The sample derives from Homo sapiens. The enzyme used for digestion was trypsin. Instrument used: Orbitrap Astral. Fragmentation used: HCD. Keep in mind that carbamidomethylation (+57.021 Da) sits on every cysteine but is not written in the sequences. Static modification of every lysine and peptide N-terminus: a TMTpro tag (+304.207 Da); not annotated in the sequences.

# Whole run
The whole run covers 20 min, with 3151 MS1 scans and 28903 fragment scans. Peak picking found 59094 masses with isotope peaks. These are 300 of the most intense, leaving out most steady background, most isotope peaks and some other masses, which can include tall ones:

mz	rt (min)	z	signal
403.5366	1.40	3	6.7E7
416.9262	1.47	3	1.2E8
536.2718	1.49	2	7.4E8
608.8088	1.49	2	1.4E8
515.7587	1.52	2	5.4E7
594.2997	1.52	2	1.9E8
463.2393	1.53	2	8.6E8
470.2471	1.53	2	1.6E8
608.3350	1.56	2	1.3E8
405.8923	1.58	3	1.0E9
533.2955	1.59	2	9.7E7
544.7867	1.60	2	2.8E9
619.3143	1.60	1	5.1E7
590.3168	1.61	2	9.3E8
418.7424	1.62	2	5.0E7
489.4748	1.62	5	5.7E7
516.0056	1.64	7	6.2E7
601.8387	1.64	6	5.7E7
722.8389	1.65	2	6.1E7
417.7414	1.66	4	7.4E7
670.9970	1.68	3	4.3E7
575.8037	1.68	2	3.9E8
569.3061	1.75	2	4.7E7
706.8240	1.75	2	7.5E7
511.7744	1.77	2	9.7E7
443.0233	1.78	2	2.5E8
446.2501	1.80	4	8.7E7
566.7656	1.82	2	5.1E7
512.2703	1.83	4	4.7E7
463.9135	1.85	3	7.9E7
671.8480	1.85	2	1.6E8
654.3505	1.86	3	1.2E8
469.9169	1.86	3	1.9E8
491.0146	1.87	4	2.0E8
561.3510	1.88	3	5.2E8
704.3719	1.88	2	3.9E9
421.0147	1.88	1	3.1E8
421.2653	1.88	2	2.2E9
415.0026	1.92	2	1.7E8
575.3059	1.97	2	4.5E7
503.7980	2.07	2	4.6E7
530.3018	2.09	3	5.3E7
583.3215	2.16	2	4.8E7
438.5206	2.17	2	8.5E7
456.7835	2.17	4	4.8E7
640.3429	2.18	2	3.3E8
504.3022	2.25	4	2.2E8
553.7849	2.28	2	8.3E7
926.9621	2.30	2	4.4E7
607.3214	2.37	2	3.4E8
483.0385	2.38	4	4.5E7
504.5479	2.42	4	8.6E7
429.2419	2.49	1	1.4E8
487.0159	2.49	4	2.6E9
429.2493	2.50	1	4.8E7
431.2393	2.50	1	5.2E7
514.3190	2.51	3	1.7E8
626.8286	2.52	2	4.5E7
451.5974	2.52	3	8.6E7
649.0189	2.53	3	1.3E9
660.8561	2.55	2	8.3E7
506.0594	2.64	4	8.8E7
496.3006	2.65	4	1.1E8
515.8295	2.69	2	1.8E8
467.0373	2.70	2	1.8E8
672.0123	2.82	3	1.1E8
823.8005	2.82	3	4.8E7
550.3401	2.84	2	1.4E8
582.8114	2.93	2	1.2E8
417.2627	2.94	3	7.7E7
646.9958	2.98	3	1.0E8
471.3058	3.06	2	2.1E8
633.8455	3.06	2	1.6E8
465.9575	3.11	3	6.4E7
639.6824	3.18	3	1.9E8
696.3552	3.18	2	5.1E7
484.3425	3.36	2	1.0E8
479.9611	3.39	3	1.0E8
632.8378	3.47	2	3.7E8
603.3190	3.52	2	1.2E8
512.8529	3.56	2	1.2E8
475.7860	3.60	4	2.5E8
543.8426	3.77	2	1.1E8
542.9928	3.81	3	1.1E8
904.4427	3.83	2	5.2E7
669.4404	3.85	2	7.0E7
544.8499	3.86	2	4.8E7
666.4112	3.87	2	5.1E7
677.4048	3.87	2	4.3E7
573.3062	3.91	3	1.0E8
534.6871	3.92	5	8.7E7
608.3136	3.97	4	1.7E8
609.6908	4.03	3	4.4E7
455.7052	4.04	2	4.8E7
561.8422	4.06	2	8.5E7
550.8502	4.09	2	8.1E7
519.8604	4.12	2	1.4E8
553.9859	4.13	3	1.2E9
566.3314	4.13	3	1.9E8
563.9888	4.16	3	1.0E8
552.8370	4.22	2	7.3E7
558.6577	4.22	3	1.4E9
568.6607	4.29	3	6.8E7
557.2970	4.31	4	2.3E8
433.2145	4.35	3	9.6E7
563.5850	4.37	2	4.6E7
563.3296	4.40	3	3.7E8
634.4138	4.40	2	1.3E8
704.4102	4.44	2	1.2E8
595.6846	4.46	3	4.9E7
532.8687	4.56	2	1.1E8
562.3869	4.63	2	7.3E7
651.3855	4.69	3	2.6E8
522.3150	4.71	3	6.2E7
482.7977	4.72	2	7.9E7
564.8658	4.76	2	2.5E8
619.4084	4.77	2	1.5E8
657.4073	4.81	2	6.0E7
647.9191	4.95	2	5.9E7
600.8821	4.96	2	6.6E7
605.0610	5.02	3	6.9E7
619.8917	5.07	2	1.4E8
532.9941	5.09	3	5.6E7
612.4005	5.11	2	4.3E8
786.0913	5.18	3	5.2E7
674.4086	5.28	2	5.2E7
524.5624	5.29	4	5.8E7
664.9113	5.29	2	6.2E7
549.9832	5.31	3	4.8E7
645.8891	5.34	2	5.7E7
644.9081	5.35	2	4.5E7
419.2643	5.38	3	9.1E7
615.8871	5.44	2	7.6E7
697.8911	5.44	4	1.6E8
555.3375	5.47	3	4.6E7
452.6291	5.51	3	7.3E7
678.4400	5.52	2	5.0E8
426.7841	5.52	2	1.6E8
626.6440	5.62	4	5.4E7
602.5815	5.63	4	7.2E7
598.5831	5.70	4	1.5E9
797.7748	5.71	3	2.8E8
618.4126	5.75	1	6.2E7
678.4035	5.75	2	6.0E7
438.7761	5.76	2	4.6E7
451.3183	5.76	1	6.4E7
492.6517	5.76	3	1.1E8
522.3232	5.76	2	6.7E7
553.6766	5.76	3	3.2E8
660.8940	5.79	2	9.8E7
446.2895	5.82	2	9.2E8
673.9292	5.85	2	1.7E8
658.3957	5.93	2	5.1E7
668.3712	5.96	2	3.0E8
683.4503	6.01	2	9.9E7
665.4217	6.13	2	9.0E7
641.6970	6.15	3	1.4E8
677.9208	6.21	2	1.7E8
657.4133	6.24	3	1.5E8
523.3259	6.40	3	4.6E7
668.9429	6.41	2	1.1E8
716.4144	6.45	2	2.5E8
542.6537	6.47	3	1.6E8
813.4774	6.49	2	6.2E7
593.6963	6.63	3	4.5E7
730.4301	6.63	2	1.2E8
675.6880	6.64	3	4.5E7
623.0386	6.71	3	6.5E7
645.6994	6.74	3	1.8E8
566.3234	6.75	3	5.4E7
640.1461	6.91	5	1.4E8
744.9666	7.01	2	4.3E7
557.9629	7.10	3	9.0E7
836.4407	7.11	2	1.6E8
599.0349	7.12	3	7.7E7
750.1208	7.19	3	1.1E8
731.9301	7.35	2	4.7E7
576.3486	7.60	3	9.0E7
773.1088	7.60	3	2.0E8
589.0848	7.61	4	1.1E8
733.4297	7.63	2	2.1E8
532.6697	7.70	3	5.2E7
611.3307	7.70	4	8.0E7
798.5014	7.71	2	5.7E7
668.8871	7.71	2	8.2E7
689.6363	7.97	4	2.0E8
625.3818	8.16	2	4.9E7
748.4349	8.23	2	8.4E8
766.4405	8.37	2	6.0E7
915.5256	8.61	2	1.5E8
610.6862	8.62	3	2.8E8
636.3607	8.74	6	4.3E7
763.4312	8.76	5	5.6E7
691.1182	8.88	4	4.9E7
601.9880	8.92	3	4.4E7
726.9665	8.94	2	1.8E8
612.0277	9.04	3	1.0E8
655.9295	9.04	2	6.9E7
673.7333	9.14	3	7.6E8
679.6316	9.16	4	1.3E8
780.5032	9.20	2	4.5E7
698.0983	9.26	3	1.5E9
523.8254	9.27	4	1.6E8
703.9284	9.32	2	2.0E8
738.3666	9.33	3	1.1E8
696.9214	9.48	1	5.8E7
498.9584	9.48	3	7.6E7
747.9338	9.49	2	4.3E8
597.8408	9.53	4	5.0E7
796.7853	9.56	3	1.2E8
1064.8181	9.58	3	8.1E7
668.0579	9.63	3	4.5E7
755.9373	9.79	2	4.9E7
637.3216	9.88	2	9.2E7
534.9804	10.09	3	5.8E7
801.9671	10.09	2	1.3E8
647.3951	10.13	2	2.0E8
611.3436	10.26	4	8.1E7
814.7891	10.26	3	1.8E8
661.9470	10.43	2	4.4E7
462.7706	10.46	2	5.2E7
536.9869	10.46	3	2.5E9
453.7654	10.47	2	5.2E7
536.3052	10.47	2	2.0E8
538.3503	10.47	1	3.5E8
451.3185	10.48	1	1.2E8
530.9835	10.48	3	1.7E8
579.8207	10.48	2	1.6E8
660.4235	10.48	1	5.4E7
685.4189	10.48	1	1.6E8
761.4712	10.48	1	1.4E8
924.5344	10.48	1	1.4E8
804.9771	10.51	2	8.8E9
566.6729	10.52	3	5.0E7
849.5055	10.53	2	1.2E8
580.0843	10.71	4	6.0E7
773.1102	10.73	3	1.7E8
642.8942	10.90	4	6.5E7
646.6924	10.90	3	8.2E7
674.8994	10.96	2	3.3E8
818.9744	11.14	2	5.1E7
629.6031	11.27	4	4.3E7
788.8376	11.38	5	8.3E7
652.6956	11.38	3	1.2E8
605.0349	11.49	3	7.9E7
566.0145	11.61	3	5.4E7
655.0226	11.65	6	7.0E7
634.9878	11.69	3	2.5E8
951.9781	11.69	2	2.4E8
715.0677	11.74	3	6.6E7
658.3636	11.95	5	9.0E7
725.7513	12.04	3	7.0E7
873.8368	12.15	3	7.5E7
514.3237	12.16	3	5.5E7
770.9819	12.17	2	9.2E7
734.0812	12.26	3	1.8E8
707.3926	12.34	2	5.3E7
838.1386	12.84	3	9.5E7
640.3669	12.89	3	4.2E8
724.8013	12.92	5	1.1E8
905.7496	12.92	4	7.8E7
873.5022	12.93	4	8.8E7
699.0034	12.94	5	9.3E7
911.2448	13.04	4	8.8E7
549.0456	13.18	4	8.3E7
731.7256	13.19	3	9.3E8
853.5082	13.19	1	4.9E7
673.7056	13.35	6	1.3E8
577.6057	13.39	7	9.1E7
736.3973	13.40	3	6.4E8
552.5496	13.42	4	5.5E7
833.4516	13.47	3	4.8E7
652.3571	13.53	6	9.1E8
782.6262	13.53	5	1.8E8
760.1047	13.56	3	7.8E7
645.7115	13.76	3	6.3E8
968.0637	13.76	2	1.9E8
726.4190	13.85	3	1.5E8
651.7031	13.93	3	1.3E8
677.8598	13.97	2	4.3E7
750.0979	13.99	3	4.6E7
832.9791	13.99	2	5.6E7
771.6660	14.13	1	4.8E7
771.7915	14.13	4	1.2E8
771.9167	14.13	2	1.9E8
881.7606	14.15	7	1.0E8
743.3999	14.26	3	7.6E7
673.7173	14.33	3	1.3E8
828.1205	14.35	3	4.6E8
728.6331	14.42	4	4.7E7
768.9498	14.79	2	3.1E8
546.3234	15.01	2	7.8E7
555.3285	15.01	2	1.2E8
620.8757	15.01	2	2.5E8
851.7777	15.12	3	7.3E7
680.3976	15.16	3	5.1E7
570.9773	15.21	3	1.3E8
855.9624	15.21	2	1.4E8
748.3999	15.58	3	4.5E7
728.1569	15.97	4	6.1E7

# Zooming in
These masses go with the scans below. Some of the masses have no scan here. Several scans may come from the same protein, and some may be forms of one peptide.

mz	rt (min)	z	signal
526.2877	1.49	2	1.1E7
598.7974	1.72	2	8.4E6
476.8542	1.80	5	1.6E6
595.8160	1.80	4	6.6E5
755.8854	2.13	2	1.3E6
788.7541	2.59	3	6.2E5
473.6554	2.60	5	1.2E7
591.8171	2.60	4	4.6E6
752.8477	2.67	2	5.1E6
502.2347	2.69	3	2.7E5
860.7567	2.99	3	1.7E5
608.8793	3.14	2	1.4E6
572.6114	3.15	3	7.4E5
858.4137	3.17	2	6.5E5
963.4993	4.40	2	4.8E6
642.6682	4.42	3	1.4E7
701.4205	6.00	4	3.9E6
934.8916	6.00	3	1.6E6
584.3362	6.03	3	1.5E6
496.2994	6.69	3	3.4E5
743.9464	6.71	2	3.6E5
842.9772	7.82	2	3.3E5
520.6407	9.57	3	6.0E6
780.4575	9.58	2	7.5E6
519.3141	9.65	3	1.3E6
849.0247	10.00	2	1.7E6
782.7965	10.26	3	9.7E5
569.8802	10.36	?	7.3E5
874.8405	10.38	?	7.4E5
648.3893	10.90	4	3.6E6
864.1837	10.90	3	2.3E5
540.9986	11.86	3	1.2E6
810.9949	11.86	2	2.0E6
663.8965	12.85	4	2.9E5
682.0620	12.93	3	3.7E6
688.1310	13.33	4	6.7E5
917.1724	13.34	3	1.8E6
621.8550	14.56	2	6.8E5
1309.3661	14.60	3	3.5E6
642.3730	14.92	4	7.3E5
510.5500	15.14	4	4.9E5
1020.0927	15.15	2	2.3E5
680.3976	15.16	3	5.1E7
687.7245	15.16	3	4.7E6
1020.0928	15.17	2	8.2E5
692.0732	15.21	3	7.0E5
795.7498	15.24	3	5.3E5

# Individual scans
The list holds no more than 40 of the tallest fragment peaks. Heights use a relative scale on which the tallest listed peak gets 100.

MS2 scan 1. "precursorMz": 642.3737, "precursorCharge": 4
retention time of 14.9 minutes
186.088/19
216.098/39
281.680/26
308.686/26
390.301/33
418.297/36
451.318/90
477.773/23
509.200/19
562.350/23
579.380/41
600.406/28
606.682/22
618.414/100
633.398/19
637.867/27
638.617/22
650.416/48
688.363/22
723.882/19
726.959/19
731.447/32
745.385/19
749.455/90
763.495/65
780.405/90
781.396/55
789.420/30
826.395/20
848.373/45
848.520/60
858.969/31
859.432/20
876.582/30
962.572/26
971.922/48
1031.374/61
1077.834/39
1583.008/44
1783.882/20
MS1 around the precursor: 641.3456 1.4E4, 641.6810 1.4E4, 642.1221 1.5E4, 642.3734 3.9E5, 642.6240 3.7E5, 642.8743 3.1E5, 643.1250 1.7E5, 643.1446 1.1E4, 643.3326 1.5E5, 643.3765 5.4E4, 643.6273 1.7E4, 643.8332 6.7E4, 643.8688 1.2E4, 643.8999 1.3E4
Annotation: [(618.414, "b3"), (451.318, "y1"), (749.455, "b4"), (763.495, "y4"), (848.520, "b5"), (650.416, "y3"), (579.380, "y2"), (216.098, "int(NT)"), (418.297, "b1"), (390.301, "a1"), (731.447, "b4-H2O"), (876.582, "y5"), (600.406, "b3-H2O"), (637.867, "prec-H2O⁴⁺"), (281.680, "y2-NH3²⁺"), (962.572, "b6"), (562.350, "y2-NH3"), (186.088, "int(NA)")]
Candidate: ILSMVNTDDVNAIILAQK - secure, 99%

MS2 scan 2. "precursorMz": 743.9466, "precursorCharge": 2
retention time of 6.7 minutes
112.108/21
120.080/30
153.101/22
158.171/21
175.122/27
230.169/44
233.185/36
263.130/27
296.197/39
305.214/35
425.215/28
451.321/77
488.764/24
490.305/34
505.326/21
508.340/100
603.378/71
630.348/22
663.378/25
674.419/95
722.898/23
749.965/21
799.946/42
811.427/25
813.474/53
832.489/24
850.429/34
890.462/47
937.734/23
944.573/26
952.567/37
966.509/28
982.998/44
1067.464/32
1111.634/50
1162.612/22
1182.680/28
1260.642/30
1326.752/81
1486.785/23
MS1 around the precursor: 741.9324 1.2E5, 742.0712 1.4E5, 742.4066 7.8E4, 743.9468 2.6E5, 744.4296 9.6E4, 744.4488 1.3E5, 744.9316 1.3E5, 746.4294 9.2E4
Annotation: [(508.340, "y2"), (674.419, "b4"), (451.321, "y1"), (603.378, "b3"), (813.474, "y5"), (1111.634, "y8"), (305.214, "tag ion"), (490.305, "y7-H2O²⁺"), (120.080, "immonium F"), (832.489, "b6")]
Candidate: ANLAASFGK - secure, 99%

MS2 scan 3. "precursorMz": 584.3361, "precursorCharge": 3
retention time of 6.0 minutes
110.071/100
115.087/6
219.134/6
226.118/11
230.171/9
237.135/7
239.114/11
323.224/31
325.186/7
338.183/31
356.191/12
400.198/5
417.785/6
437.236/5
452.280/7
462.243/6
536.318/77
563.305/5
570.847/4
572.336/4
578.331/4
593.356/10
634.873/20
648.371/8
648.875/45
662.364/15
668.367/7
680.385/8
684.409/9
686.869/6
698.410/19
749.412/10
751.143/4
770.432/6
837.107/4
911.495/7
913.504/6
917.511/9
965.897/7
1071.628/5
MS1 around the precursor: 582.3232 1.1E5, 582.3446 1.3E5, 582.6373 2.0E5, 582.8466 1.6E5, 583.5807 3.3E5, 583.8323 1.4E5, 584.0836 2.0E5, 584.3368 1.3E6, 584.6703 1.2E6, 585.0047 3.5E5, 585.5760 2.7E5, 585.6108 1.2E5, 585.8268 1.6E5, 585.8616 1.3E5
Annotation: -
Candidate: none found

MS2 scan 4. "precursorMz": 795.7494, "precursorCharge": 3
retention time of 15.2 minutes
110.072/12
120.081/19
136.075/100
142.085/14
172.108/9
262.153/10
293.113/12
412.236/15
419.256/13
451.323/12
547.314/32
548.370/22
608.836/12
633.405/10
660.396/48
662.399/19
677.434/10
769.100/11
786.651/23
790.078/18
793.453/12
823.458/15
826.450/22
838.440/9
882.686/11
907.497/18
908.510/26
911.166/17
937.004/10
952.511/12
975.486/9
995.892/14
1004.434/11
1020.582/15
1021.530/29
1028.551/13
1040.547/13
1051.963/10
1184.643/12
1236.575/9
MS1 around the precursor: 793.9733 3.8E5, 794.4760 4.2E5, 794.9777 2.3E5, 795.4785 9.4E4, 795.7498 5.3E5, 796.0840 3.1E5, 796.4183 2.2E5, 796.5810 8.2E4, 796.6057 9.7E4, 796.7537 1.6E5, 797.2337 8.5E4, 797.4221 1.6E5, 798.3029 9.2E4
Annotation: [(136.075, "immonium Y"), (660.396, "b3"), (547.314, "b2"), (1021.530, "b6-H2O"), (120.081, "immonium F"), (790.078, "prec-NH3³⁺"), (907.497, "y8"), (823.458, "b4"), (1020.582, "y9"), (419.256, "b1"), (952.511, "b5"), (293.113, "int(YE)"), (793.453, "y7"), (262.153, "y2"), (975.486, "y16-NH3²⁺")]
Candidate: NQLYESYYLNFISAISR - secure, 99%

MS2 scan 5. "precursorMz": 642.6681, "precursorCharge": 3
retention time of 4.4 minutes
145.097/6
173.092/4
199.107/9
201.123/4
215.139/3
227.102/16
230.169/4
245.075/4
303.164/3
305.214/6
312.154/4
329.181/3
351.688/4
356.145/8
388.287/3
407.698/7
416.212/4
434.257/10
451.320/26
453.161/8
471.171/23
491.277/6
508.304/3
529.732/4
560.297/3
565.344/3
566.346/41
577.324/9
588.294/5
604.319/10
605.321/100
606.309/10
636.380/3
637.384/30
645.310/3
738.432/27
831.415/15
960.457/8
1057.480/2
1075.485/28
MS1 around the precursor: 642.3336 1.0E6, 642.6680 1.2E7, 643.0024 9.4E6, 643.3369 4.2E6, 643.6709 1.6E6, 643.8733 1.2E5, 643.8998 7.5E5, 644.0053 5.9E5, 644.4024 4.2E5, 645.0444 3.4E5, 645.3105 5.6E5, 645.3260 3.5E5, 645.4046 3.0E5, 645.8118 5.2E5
Annotation: [(605.321, "b3"), (566.346, "y2"), (637.384, "y3"), (1075.485, "b7"), (738.432, "y4"), (451.320, "y1"), (471.171, "int(PEED)"), (227.102, "int(PE)"), (831.415, "b5"), (434.257, "b1"), (199.107, "int(PE-CO)"), (577.324, "a3"), (356.145, "int(PEE)"), (960.457, "b6"), (491.277, "b2"), (305.214, "tag ion"), (145.097, "int(TA-CO)"), (588.294, "b3-NH3"), (245.075, "int(ED)"), (173.092, "int(TA)"), (215.139, "int(LT)"), (1057.480, "b7-H2O")]
Candidate: EGNPEEDLTADK - secure, 99%

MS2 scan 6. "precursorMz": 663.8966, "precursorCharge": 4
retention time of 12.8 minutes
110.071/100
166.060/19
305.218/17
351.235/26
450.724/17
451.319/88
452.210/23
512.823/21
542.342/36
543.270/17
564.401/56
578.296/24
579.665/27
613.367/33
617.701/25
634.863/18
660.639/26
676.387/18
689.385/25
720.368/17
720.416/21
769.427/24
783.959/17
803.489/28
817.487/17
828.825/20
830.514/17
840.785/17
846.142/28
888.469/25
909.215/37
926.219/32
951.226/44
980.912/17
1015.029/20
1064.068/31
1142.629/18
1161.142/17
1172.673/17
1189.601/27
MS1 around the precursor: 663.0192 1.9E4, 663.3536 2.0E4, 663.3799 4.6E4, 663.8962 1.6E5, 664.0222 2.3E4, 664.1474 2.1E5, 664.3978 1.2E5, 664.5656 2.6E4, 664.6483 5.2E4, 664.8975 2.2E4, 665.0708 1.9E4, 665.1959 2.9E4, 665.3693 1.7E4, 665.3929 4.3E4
Annotation: [(110.071, "immonium H"), (451.319, "y1"), (564.401, "y2"), (803.489, "b4"), (579.665, "y13³⁺"), (351.235, "y3²⁺"), (512.823, "y6-H2O²⁺"), (634.863, "b8²⁺"), (830.514, "y4")]
Candidate: R(+0.98)LIDLHTNVATAVLEHIK - outside chance, 30%; or RLIDLHTN(+0.98)VATAVLEHIK - outside chance, 5%
Too few site-determining ions to place the modification firmly.

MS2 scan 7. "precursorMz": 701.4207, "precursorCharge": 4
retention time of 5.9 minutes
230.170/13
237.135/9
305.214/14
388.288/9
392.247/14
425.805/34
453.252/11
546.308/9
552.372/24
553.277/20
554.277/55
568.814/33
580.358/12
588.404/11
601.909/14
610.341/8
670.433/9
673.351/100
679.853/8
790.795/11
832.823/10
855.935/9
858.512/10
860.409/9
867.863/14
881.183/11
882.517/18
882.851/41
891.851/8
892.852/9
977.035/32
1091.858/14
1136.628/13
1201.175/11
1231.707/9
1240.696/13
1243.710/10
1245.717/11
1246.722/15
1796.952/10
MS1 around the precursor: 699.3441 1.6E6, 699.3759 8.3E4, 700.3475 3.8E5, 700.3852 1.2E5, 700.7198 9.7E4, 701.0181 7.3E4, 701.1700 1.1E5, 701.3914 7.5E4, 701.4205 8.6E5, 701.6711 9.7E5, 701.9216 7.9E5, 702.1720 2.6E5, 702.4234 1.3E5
Annotation: [(425.805, "b2²⁺"), (568.814, "y7²⁺"), (977.035, "y15²⁺"), (552.372, "b5²⁺"), (601.909, "b6²⁺"), (305.214, "tag ion"), (1136.628, "y7"), (580.358, "y2"), (453.252, "y5-NH3²⁺"), (670.433, "b7²⁺")]
Candidate: LKPGVVHVIDVDRGEEK - probable, 85%

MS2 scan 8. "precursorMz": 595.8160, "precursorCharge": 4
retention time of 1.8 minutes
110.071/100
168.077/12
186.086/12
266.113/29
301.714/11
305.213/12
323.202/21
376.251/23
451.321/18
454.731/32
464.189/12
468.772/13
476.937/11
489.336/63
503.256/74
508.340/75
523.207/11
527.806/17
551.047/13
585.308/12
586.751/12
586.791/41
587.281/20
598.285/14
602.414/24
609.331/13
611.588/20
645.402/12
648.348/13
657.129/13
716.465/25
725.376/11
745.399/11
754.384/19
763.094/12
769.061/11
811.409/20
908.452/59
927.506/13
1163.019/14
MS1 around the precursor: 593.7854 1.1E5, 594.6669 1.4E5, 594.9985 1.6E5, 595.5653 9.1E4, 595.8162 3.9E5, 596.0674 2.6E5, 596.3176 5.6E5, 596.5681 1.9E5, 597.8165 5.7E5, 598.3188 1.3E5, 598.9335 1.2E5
Annotation: [(110.071, "immonium H"), (508.340, "y2"), (489.336, "b2"), (716.465, "b4"), (602.414, "b3"), (376.251, "b1"), (323.202, "y3²⁺"), (451.321, "y1"), (527.806, "b7²⁺"), (609.331, "b8²⁺"), (645.402, "y3"), (464.189, "int(HYY)"), (305.213, "tag ion")]
Candidate: ALLNNSHYYHM(+15.99)AHGK - secure, 99%

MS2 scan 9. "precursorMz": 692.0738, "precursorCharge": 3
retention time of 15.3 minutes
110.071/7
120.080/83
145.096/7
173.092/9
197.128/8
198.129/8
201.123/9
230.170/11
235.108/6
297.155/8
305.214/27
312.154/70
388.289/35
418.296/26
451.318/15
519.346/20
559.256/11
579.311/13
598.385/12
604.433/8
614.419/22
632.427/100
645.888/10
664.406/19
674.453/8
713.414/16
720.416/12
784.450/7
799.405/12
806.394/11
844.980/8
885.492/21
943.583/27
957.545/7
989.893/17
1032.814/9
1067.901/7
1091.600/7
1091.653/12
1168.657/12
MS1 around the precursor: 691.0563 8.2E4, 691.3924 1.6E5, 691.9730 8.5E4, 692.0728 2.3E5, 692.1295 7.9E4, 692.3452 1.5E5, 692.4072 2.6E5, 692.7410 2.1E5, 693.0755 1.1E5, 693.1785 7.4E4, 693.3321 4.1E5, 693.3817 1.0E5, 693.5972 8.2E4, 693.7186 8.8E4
Annotation: [(632.427, "b3"), (120.080, "immonium F"), (312.154, "int(PVD)"), (943.583, "b6"), (305.214, "tag ion"), (418.296, "b1"), (614.419, "b3-H2O"), (885.492, "y5"), (519.346, "b2"), (713.414, "y3"), (720.416, "int(TADK)"), (598.385, "y2"), (201.123, "int(VT)"), (173.092, "int(TA)"), (604.433, "a3"), (197.128, "int(PV)"), (145.096, "int(TA-CO)"), (784.450, "y4")]
Candidate: ITLPVDFVTADKF - secure, 99%

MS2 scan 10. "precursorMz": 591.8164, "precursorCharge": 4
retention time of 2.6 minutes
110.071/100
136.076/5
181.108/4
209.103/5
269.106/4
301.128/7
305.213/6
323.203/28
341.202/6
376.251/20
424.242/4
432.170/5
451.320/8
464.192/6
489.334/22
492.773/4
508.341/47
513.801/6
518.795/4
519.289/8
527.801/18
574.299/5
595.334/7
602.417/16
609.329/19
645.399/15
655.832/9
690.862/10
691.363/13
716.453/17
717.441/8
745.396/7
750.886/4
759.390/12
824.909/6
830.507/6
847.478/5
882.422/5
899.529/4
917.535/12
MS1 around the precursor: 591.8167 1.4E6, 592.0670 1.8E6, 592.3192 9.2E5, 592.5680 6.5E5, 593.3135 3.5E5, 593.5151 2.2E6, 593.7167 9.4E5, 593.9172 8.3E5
Relative to scan 8, this peptide measures about 16.00 Da lighter. Shared peaks include scan 8's b3, b4, b7²⁺, b8²⁺, y1, y2, y3 and y3²⁺.
Annotation: [(110.071, "immonium H"), (508.341, "y2"), (323.203, "y3²⁺"), (489.334, "b2"), (376.251, "b1"), (609.329, "b8²⁺"), (527.801, "b7²⁺"), (716.453, "b4"), (602.417, "b3"), (645.399, "y3"), (691.363, "b9²⁺ 13C"), (759.390, "b10²⁺"), (917.535, "b6"), (690.862, "b9²⁺"), (655.832, "y8²⁺"), (519.289, "b7-NH3²⁺"), (451.320, "y1"), (301.128, "int(HY)"), (305.213, "tag ion"), (464.192, "int(HYY)"), (824.909, "b11²⁺"), (830.507, "b5"), (209.103, "int(AH)"), (574.299, "y7²⁺"), (847.478, "y5"), (432.170, "int(YHM)"), (136.076, "immonium Y"), (181.108, "int(AH-CO)"), (899.529, "b6-H2O"), (518.795, "b7-H2O²⁺"), (750.886, "b10-NH3²⁺"), (269.106, "int(HM)"), (492.773, "y6²⁺"), (424.242, "y5²⁺")]
Candidate: ALLNNSHYYHMAHGK - secure, 99%

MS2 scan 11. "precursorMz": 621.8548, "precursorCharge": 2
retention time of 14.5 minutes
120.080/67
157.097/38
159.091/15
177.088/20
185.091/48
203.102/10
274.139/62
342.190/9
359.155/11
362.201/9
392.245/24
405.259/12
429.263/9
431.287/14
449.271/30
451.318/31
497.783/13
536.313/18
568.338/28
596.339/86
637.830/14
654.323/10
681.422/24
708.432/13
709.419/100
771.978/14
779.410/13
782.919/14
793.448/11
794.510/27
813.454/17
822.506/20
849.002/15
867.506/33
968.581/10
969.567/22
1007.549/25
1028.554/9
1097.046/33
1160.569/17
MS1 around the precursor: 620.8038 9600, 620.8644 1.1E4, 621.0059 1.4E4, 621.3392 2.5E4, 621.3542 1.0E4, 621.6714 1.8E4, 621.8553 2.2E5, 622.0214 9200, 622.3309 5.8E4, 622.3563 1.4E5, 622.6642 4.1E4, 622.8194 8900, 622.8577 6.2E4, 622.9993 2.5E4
Annotation: [(709.419, "b4"), (596.339, "b3"), (120.080, "immonium F"), (274.139, "y3"), (185.091, "int(PS)"), (157.097, "int(PS-CO)"), (449.271, "b2"), (568.338, "a3"), (794.510, "a5"), (681.422, "a4"), (392.245, "b1"), (969.567, "b6"), (177.088, "y2"), (822.506, "b5")]
Candidate: SGFLIFPSA - secure, 99%

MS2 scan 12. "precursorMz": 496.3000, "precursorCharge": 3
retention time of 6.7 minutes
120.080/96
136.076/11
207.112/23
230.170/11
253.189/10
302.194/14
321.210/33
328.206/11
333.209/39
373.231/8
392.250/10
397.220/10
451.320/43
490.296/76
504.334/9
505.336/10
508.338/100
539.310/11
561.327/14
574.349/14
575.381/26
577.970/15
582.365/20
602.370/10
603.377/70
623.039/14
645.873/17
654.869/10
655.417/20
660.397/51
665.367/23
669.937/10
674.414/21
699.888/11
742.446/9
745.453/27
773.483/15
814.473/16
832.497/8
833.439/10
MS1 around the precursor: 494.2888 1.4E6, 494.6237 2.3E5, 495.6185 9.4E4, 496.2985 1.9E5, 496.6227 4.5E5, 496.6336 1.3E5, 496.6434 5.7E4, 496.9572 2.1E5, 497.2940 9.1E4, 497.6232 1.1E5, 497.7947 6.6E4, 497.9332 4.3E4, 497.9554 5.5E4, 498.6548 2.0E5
Same neutral mass as scan 2, at another charge and at about the same time. Recurring here: that scan's b3, b4, b6, y1 and y2.
Annotation: [(508.338, "y2"), (120.080, "immonium F"), (490.296, "b2"), (603.377, "b3"), (451.320, "y1"), (745.453, "b5"), (575.381, "a3"), (674.414, "b4"), (655.417, "y3"), (814.473, "b6-H2O"), (328.206, "y3²⁺"), (742.446, "y4"), (832.497, "b6")]
Candidate: ANLAASFGK - secure, 99%

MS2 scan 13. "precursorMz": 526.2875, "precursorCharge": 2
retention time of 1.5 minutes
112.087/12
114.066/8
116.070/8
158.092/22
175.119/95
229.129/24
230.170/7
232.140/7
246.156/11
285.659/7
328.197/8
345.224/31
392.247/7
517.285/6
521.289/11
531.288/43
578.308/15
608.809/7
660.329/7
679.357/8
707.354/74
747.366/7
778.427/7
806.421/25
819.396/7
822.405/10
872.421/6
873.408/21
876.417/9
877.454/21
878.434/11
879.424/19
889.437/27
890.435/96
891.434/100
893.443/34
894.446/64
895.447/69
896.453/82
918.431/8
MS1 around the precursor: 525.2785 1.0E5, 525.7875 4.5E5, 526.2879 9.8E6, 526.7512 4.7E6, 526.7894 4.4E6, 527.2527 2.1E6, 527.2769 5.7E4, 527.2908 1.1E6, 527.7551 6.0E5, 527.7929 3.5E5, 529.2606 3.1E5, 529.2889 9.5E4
Annotation: [(175.119, "y1"), (707.354, "b4"), (531.288, "y5"), (345.224, "y3"), (806.421, "b5"), (229.129, "y2-NH3"), (158.092, "y1-NH3"), (877.454, "b6"), (578.308, "b3"), (112.087, "immonium R-NH3"), (521.289, "b2"), (246.156, "y2"), (679.357, "a4"), (328.197, "y3-NH3"), (778.427, "a5"), (660.329, "y6"), (392.247, "b1"), (517.285, "prec-H2O²⁺")]
Candidate: SEGEVAR - secure, 99%

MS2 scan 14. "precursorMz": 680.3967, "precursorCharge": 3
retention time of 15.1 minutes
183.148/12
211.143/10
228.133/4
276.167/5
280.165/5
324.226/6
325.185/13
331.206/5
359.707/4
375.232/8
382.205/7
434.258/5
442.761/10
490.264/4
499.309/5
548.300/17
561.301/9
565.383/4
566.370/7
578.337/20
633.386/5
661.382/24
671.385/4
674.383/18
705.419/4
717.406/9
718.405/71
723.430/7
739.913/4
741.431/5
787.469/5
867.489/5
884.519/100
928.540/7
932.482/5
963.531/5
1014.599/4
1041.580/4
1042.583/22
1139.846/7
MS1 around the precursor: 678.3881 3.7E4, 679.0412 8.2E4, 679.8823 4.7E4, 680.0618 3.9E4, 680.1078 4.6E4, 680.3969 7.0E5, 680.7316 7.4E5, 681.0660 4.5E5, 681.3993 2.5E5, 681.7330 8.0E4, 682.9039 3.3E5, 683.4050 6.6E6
Annotation: [(884.519, "y8"), (718.405, "b5"), (661.382, "b4"), (1042.583, "b8"), (674.383, "y6"), (548.300, "b3"), (325.185, "int(PLN)"), (183.148, "int(PL-CO)"), (442.761, "y8²⁺"), (211.143, "int(PL)"), (561.301, "y5"), (375.232, "y3"), (928.540, "b7"), (382.205, "int(GPLN)"), (324.226, "int(IPL)"), (434.258, "b1"), (787.469, "y7"), (499.309, "y9²⁺"), (276.167, "y2"), (633.386, "a4"), (867.489, "y8-NH3"), (228.133, "int(LN)"), (490.264, "y4")]
Candidate: EGGLGPLNIPLLADVTR - secure, 99%

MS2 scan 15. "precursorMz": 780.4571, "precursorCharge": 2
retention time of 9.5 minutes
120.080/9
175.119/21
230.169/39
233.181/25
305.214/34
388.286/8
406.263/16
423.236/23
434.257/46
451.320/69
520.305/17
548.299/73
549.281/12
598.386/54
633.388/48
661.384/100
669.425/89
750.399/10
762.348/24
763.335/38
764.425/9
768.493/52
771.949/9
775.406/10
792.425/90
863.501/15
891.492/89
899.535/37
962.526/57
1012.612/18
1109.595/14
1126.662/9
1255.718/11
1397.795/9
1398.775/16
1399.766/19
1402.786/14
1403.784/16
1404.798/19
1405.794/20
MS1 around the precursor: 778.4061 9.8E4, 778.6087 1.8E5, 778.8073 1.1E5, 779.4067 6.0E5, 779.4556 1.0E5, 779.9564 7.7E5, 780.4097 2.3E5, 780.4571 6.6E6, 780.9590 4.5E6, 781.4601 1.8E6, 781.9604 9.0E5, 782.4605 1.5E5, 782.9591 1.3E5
Annotation: [(661.384, "b3"), (792.425, "b4"), (669.425, "y3"), (891.492, "b5"), (548.299, "b2"), (451.320, "y1"), (962.526, "b6"), (598.386, "y2"), (768.493, "y4"), (633.388, "a3"), (434.257, "b1"), (899.535, "y5"), (305.214, "tag ion"), (1012.612, "y6"), (520.305, "a2"), (406.263, "a1"), (863.501, "a5"), (1109.595, "b7"), (764.425, "a4"), (1126.662, "y7"), (771.949, "prec-NH3²⁺"), (120.080, "immonium F")]
Candidate: ENIMVAFK - secure, 99%

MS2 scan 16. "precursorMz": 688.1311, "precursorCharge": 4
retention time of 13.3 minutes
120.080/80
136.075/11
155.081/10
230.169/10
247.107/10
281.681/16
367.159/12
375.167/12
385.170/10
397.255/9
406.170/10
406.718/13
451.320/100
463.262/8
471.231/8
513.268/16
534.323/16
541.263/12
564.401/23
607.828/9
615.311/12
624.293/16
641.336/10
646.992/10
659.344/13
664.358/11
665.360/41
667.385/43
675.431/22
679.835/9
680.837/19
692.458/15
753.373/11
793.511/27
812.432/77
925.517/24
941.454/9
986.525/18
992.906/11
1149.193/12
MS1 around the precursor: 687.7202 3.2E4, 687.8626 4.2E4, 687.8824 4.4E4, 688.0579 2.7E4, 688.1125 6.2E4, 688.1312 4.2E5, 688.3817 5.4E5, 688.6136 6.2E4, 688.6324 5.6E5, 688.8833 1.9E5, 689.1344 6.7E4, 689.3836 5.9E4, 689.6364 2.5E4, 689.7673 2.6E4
Annotation: [(451.320, "y1"), (120.080, "immonium F"), (812.432, "b5"), (667.385, "y10²⁺"), (665.360, "b4"), (793.511, "y4"), (925.517, "b6"), (564.401, "y2"), (675.431, "y3-NH3"), (534.323, "b3"), (692.458, "y3"), (541.263, "int(PGTEGV)"), (136.075, "immonium Y"), (155.081, "int(PG)"), (385.170, "int(PGTE)"), (397.255, "y4²⁺")]
Candidate: ATGMFLQYTVPGTEGVTQLK - probable, 90%

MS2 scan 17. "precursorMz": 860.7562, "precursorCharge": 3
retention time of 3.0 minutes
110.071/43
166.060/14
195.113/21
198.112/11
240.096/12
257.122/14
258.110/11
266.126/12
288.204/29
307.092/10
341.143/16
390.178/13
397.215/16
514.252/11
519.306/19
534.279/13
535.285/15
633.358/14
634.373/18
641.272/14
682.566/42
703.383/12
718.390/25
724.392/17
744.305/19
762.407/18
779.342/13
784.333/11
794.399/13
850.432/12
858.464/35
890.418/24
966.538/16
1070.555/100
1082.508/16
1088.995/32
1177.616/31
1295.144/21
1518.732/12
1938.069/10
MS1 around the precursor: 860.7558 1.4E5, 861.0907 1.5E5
Annotation: [(1070.555, "y9"), (110.071, "immonium H"), (858.464, "y7"), (1088.995, "y19²⁺"), (288.204, "y2"), (890.418, "y15²⁺"), (519.306, "b2"), (1082.508, "b17²⁺"), (341.143, "int(PDQ)"), (633.358, "b3"), (240.096, "int(QE-H2O)"), (1518.732, "y13-H2O"), (258.110, "int(QE)")]
Candidate: VDNAPDQQNSHPDLAQEEIR - probable, 90%

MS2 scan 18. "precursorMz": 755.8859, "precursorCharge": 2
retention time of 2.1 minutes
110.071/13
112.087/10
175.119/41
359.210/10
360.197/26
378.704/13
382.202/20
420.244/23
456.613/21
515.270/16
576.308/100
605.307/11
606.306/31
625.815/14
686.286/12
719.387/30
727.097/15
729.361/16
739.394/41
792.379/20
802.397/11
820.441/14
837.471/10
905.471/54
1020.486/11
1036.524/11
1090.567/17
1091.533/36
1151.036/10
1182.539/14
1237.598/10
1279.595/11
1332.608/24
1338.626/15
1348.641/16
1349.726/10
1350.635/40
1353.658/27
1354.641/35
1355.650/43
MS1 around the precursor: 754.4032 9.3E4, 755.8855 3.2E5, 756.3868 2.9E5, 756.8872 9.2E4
Annotation: [(576.308, "y5"), (905.471, "y8"), (175.119, "y1"), (1091.533, "y10"), (606.306, "b3"), (719.387, "b4"), (420.244, "b1"), (792.379, "y7"), (820.441, "b5"), (1020.486, "y9"), (1036.524, "b7"), (112.087, "immonium R-NH3")]
Candidate: DADLTDTAQTR - secure, 99%

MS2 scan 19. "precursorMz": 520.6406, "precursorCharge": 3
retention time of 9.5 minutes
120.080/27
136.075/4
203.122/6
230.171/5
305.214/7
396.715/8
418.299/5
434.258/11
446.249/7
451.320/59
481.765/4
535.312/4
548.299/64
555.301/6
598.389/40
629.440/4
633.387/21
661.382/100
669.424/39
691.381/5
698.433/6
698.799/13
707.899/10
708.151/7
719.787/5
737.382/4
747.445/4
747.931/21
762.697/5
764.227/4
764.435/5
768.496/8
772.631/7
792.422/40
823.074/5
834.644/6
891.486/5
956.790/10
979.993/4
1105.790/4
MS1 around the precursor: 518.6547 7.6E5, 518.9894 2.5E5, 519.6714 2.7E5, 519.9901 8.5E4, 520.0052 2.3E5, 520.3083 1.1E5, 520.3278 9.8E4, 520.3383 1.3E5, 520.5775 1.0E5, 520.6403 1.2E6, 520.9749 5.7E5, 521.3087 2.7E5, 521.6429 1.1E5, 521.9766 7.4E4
The same neutral mass as scan 15, in a different charge state and at about the same time. The peaks in common include that scan's b2, b3, b4, b5, y1, y2, y3 and y4.
Annotation: [(661.382, "b3"), (548.299, "b2"), (451.320, "y1"), (598.389, "y2"), (792.422, "b4"), (669.424, "y3"), (120.080, "immonium F"), (633.387, "a3"), (434.258, "b1"), (768.496, "y4"), (305.214, "tag ion"), (891.486, "b5")]
Candidate: ENIMVAFK - secure, 99%

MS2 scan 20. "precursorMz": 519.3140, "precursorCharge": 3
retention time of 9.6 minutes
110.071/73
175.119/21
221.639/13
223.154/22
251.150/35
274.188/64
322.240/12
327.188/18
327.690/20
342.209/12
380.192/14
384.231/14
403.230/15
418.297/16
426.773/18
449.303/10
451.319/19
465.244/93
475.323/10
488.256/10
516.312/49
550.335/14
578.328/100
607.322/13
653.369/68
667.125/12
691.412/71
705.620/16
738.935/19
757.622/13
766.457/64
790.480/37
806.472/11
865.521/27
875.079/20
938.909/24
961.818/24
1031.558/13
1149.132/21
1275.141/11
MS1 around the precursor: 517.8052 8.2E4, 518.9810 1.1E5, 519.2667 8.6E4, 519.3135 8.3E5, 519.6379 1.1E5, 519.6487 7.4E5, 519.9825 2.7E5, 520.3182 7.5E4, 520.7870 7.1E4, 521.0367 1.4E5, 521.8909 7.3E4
Annotation: [(578.328, "b2"), (465.244, "b1"), (110.071, "immonium H"), (691.412, "b3"), (653.369, "y5"), (274.188, "y2"), (766.457, "y6"), (516.312, "y4"), (790.480, "b4"), (251.150, "int(LH)"), (865.521, "y7"), (223.154, "int(LH-CO)"), (175.119, "y1"), (327.188, "y5²⁺"), (403.230, "y3"), (380.192, "int(HLE)"), (550.335, "a2")]
Candidate: CLLVLHLEVR - secure, 99%

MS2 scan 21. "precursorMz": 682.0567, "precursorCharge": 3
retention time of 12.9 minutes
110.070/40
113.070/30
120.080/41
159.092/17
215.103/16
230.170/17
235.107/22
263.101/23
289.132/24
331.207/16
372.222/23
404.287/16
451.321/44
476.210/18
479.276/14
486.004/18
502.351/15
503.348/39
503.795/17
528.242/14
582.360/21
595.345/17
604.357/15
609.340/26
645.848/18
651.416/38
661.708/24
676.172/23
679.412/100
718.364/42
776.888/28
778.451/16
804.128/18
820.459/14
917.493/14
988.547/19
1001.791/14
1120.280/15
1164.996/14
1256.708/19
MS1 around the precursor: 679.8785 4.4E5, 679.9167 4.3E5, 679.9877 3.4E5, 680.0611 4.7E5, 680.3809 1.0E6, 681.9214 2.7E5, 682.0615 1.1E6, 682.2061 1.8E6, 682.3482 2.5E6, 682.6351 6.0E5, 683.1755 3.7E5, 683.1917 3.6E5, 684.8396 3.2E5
Annotation: [(679.412, "y3"), (451.321, "y1"), (120.080, "immonium F"), (503.348, "b2"), (582.360, "y2"), (404.287, "b1")]
Candidate: VVMRVDFN(+0.98)VPMK - outside chance, 30%

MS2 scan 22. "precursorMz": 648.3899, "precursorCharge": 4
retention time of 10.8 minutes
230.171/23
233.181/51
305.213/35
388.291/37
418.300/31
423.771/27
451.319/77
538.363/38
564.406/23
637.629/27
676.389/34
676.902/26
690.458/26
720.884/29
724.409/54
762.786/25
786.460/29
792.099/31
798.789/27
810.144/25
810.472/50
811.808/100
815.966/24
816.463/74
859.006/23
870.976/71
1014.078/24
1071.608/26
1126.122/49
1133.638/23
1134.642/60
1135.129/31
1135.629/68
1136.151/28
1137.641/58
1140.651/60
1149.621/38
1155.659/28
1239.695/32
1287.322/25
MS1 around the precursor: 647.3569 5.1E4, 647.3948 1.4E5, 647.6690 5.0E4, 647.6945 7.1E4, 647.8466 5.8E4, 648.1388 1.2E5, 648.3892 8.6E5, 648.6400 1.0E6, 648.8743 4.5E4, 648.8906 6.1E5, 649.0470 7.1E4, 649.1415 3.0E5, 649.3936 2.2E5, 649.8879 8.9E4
Annotation: [(451.319, "y1"), (816.463, "b8²⁺"), (870.976, "y12²⁺"), (538.363, "b4²⁺"), (305.213, "tag ion"), (1239.695, "y8"), (418.300, "b1"), (423.771, "y5²⁺"), (676.902, "y9²⁺"), (1014.078, "b12²⁺"), (564.406, "y2")]
Candidate: LKPQYLEELPGQLK + a sodium ion in place of a proton (+21.982 Da) (site open) - probable, 90%

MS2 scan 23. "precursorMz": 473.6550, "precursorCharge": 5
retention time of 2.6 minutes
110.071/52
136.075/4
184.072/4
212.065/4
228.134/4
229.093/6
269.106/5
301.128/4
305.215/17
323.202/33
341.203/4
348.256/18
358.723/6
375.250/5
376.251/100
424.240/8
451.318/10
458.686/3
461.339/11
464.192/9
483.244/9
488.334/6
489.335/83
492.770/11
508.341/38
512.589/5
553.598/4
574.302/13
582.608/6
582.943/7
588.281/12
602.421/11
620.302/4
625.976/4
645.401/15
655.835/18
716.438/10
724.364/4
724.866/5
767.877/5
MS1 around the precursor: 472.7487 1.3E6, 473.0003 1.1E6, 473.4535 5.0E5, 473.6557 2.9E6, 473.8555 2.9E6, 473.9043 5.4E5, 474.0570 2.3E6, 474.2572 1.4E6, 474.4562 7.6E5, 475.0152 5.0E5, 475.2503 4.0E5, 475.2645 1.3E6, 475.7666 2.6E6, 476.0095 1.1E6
The same neutral mass as scan 10, at another charge and at about the same time. Shared peaks include scan 10's y1, y2, y3, y3²⁺, y5²⁺, y6²⁺, y7²⁺ and y8²⁺.
Annotation: [(376.251, "b1"), (489.335, "b2"), (110.071, "immonium H"), (508.341, "y2"), (323.202, "y3²⁺"), (655.835, "y8²⁺"), (348.256, "a1"), (305.215, "tag ion"), (645.401, "y3"), (574.302, "y7²⁺"), (588.281, "y12³⁺"), (461.339, "a2"), (492.770, "y6²⁺"), (602.421, "b3"), (716.438, "y4"), (451.318, "y1"), (483.244, "y9³⁺"), (464.192, "int(HYY)"), (424.240, "y5²⁺"), (229.093, "int(NN)"), (358.723, "y4²⁺"), (767.877, "y10²⁺"), (724.866, "y9²⁺ 13C"), (269.106, "int(HM)"), (724.364, "y9²⁺"), (301.128, "int(HY)"), (625.976, "y13³⁺"), (228.134, "int(LN)"), (136.075, "immonium Y")]
Candidate: ALLNNSHYYHMAHGK - secure, 99%

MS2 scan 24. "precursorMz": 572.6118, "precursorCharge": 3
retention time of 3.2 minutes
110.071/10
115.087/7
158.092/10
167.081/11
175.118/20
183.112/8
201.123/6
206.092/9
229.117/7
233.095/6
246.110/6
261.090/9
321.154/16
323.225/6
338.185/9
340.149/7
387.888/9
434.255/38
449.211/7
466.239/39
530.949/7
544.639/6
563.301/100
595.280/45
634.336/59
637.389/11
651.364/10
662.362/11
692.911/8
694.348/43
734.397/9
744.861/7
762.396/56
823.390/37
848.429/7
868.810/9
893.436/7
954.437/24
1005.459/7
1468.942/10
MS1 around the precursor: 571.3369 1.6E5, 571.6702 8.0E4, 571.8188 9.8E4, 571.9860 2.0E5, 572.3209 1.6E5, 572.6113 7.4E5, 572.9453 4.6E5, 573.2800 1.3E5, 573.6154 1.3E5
Annotation: [(563.301, "b2"), (634.336, "b3"), (762.396, "b4"), (595.280, "y4"), (694.348, "y5"), (466.239, "y3"), (434.255, "b1"), (823.390, "y6"), (954.437, "y7"), (175.118, "y1"), (321.154, "y2-NH3"), (158.092, "y1-NH3"), (261.090, "int(ME)"), (734.397, "a4"), (338.185, "y2"), (893.436, "b5"), (449.211, "y3-NH3"), (229.117, "int(EV)"), (1005.459, "b6-NH3"), (233.095, "int(ME-CO)"), (201.123, "int(EV-CO)")]
Candidate: EEAQMEVEQYR - secure, 99%

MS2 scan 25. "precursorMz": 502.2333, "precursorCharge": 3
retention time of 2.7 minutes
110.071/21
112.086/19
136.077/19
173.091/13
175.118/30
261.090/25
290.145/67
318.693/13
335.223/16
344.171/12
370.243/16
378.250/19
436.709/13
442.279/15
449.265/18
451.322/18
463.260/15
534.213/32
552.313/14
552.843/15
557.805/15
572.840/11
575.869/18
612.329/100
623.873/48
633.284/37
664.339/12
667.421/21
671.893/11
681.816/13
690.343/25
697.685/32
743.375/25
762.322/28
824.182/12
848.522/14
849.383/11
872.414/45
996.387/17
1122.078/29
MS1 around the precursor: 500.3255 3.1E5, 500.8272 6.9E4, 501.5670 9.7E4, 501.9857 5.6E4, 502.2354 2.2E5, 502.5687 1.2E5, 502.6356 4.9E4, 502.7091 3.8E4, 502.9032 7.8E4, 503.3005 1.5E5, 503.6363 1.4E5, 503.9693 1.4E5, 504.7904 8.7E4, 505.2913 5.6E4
Annotation: [(612.329, "b3"), (290.145, "y2"), (872.414, "b5"), (633.284, "y5"), (534.213, "y4"), (175.118, "y1"), (762.322, "y6"), (261.090, "int(ME)"), (743.375, "b4"), (136.077, "immonium Y"), (112.086, "immonium R-NH3"), (449.265, "b2")]
Candidate: GSYMEVEDN(+0.98)R - secure, 99%

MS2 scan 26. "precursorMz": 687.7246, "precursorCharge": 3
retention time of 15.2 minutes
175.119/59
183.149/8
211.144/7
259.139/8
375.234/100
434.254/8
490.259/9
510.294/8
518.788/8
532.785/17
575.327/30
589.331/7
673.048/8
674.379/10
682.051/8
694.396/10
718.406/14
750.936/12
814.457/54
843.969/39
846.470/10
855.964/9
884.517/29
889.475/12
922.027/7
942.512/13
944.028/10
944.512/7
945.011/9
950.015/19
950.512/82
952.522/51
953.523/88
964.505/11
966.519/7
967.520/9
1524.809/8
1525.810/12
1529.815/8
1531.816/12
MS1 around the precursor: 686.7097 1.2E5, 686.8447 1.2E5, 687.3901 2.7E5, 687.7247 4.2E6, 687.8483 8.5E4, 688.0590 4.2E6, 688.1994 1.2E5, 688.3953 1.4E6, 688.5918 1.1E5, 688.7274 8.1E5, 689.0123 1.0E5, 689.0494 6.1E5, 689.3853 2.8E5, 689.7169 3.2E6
Annotation: -
Candidate: unidentified

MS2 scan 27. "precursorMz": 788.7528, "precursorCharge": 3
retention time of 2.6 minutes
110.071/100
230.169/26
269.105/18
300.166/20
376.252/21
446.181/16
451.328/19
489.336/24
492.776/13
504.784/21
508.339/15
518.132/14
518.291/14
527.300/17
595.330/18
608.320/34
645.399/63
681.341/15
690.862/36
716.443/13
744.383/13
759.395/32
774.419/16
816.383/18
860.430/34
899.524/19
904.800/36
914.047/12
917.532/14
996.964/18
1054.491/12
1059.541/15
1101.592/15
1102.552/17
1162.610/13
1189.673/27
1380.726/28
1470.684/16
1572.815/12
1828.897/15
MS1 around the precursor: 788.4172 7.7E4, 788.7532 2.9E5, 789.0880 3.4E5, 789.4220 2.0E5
Same neutral mass as scan 10, in a different charge state and at about the same time. The peaks in common include that scan's b2, b6, b9²⁺, b10²⁺, y1, y2, y3 and y6²⁺.
Annotation: [(110.071, "immonium H"), (645.399, "y3"), (690.862, "b9²⁺"), (860.430, "b12²⁺"), (759.395, "b10²⁺"), (1380.726, "b9"), (489.336, "b2"), (376.252, "b1"), (451.328, "y1"), (899.524, "b6-H2O"), (816.383, "y11-NH3²⁺"), (269.105, "int(HM)"), (508.339, "y2"), (917.532, "b6"), (716.443, "y4"), (492.776, "y6²⁺")]
Candidate: ALLNNSHYYHMAHGK - secure, 99%

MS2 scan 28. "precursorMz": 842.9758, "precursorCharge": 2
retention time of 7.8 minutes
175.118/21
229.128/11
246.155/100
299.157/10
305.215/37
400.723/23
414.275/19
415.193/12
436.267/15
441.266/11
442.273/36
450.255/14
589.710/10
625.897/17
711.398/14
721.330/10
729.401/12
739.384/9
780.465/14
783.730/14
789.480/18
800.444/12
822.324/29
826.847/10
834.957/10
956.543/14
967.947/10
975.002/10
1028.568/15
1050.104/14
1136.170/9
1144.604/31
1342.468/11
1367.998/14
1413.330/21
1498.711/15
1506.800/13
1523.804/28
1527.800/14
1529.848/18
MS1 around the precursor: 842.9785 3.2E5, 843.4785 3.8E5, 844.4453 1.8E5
Annotation: [(246.155, "y2"), (305.215, "tag ion"), (442.273, "b1"), (1144.604, "y12"), (175.118, "y1"), (414.275, "a1"), (711.398, "b4-H2O"), (956.543, "y10"), (729.401, "b4"), (415.193, "y4-NH3"), (800.444, "b5"), (229.128, "y2-NH3")]
Candidate: HVGMAVAGLLADAR - probable, 90%

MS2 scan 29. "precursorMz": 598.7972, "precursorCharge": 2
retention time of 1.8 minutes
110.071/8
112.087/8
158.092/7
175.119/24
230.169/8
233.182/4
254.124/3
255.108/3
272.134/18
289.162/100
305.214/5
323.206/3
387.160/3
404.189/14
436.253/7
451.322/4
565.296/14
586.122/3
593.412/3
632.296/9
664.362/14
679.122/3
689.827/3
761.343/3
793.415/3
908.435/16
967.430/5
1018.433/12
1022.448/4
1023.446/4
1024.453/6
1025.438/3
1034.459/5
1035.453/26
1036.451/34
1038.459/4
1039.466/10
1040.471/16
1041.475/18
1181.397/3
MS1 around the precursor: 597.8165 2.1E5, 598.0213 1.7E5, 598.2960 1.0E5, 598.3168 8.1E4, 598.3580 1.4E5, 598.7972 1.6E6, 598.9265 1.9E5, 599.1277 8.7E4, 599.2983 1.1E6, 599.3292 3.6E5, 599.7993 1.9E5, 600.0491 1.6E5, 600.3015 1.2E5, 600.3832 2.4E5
Annotation: [(289.162, "y2"), (175.119, "y1"), (272.134, "y2-NH3"), (908.435, "b5"), (404.189, "y3"), (565.296, "b2"), (664.362, "b3"), (632.296, "y5"), (112.087, "immonium R-NH3"), (436.253, "b1"), (158.092, "y1-NH3"), (305.214, "tag ion"), (387.160, "y3-NH3"), (793.415, "b4"), (761.343, "y6")]
Candidate: MEVEDNR - secure, 99%

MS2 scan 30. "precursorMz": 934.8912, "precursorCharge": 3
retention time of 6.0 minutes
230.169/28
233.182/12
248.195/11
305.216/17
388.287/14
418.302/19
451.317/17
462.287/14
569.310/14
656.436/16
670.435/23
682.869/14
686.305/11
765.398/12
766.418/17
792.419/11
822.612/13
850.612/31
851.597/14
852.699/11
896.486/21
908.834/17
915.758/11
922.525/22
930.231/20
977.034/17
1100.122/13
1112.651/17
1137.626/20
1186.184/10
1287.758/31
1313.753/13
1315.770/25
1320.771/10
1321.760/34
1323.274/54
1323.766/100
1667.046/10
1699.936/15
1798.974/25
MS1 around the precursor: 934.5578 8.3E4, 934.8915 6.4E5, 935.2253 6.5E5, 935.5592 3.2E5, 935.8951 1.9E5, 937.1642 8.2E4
Annotation: [(850.612, "b2"), (1798.974, "y13"), (670.435, "b7²⁺"), (922.525, "y5"), (418.302, "b1"), (451.317, "y1"), (766.418, "y4"), (977.034, "y15²⁺"), (1699.936, "y12"), (682.869, "y9²⁺"), (822.612, "a2"), (792.419, "y11-NH3²⁺"), (1667.046, "b10")]
Candidate: LKPGVVHVIDVDRGEEK - secure, 99%

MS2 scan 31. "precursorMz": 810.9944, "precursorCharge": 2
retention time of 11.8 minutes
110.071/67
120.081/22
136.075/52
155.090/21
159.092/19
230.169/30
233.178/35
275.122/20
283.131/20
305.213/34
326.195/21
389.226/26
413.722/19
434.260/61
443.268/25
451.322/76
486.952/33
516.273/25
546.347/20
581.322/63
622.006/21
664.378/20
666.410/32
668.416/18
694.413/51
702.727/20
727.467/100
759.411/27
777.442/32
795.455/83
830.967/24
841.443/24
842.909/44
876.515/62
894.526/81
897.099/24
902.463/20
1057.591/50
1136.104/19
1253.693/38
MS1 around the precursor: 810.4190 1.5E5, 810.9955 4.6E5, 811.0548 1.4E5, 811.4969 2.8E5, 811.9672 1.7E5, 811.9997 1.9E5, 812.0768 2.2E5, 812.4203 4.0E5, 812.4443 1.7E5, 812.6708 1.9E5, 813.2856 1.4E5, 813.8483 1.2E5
Annotation: [(727.467, "y3"), (795.455, "b4"), (894.526, "b5"), (451.322, "y1"), (581.322, "b2"), (876.515, "b5-H2O"), (434.260, "b1"), (136.075, "immonium Y"), (694.413, "b3"), (1057.591, "b6"), (305.213, "tag ion"), (666.410, "a3"), (777.442, "b4-H2O"), (120.081, "immonium F")]
Candidate: EFLTVYIK - secure, 99%

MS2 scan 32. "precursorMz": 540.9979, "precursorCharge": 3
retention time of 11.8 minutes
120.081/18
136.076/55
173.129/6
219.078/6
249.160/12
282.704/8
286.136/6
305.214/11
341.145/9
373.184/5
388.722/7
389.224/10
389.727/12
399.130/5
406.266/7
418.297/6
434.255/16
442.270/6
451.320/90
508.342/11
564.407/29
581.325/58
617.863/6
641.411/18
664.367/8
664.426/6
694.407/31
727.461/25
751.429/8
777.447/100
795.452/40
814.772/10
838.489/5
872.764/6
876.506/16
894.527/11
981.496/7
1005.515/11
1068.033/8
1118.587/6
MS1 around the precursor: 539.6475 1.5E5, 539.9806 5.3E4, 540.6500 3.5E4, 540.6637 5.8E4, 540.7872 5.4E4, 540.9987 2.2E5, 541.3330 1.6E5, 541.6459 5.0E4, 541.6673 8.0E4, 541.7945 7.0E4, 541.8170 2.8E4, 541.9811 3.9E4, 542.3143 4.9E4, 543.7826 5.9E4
The same neutral mass as scan 31, at another charge and at about the same time. Shared peaks include scan 31's b1, b2, b3, b4, b5, y1 and y3.
Annotation: [(777.447, "b4-H2O"), (451.320, "y1"), (581.325, "b2"), (136.076, "immonium Y"), (795.452, "b4"), (694.407, "b3"), (564.407, "y2"), (727.461, "y3"), (120.081, "immonium F"), (876.506, "b5-H2O"), (434.255, "b1"), (305.214, "tag ion"), (894.527, "b5"), (282.704, "y2²⁺"), (406.266, "a1")]
Candidate: EFLTVYIK - secure, 99%

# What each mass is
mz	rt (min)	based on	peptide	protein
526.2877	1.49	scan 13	SEGEVAR	GDI1
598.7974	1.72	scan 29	MEVEDNR	AQP4
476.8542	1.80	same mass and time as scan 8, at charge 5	ALLNNSHYYHM(+15.99)AHGK	DLD
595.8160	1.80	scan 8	ALLNNSHYYHM(+15.99)AHGK	DLD
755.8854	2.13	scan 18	DADLTDTAQTR	GFUS
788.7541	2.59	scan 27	ALLNNSHYYHMAHGK	DLD
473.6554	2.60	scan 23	ALLNNSHYYHMAHGK	DLD
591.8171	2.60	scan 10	ALLNNSHYYHMAHGK	DLD
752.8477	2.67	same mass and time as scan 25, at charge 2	GSYMEVEDN(+0.98)R	AQP4
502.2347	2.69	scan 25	GSYMEVEDN(+0.98)R	AQP4
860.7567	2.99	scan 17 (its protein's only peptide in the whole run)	VDNAPDQQNSHPDLAQEEIR	CNTNAP2 (rests on one peptide)
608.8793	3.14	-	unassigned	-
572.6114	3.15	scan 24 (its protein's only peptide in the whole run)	EEAQMEVEQYR	ATP6V1G2 (rests on one peptide)
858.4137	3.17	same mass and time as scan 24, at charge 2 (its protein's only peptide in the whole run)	EEAQMEVEQYR	ATP6V1G2 (rests on one peptide)
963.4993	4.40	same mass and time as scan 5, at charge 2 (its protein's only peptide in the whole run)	EGNPEEDLTADK	CAPG (rests on one peptide)
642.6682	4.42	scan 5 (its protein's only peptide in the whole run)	EGNPEEDLTADK	CAPG (rests on one peptide)
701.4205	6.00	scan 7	LKPGVVHVIDVDRGEEK	AQP4
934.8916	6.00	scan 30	LKPGVVHVIDVDRGEEK	AQP4
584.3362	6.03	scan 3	unassigned	-
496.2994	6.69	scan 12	ANLAASFGK	DLD
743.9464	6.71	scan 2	ANLAASFGK	DLD
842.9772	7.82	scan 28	HVGMAVAGLLADAR	PSMA3
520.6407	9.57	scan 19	ENIMVAFK	AQP4
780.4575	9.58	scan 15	ENIMVAFK	AQP4
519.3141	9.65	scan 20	CLLVLHLEVR	EXOC4
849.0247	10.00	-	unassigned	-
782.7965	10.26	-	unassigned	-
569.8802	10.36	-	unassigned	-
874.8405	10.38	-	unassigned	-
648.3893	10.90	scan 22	LKPQYLEELPGQLK with a sodium ion in place of a proton (+21.982 Da); the site is not settled	GSTM3
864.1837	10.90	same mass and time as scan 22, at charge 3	LKPQYLEELPGQLK, carrying a sodium ion in place of a proton (+21.982 Da) at an undetermined site	GSTM3
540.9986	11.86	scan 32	EFLTVYIK	EXOC4
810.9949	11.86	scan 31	EFLTVYIK	EXOC4
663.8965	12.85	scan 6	R(+0.98)LIDLHTNVATAVLEHIK (only a guess)	SCFD1, if the peptide is right
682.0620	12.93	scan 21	VVMRVDFN(+0.98)VPMK (only a guess)	PGK1, if the peptide is right
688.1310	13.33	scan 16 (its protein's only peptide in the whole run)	ATGMFLQYTVPGTEGVTQLK	ZFYVE21 (rests on one peptide)
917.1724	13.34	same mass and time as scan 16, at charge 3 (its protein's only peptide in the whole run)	ATGMFLQYTVPGTEGVTQLK	ZFYVE21 (rests on one peptide)
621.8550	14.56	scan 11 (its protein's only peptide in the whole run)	SGFLIFPSA	C1QA (rests on one peptide)
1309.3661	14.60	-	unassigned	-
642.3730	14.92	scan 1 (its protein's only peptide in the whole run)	ILSMVNTDDVNAIILAQK	KXD1 (rests on one peptide)
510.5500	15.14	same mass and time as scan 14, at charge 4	EGGLGPLNIPLLADVTR	PRDX2
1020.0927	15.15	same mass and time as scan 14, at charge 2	EGGLGPLNIPLLADVTR	PRDX2
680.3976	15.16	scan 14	EGGLGPLNIPLLADVTR	PRDX2
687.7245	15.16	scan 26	unassigned	-
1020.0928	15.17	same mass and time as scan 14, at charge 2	EGGLGPLNIPLLADVTR	PRDX2
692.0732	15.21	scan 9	ITLPVDFVTADKF	PGK1
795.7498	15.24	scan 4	NQLYESYYLNFISAISR	SCFD1

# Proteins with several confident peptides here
- Scans 2, 8, 10, 12, 23 and 27: 2 peptides of Dihydrolipoyl dehydrogenase, mitochondrial (DLD, P09622). These scans cover residues 90-104 and 497-505 of its 509 residues.
- Scans 7, 15, 19, 25, 29 and 30: 4 peptides of Aquaporin-4 (AQP4, P55087). These scans cover residues 20-27, 275-284 and 294-310 of its 323 residues.
- Scans 20, 31 and 32: 2 peptides of Exocyst complex component 4 (EXOC4, Q96A65). These scans cover residues 526-533 and 774-783 of its 974 residues.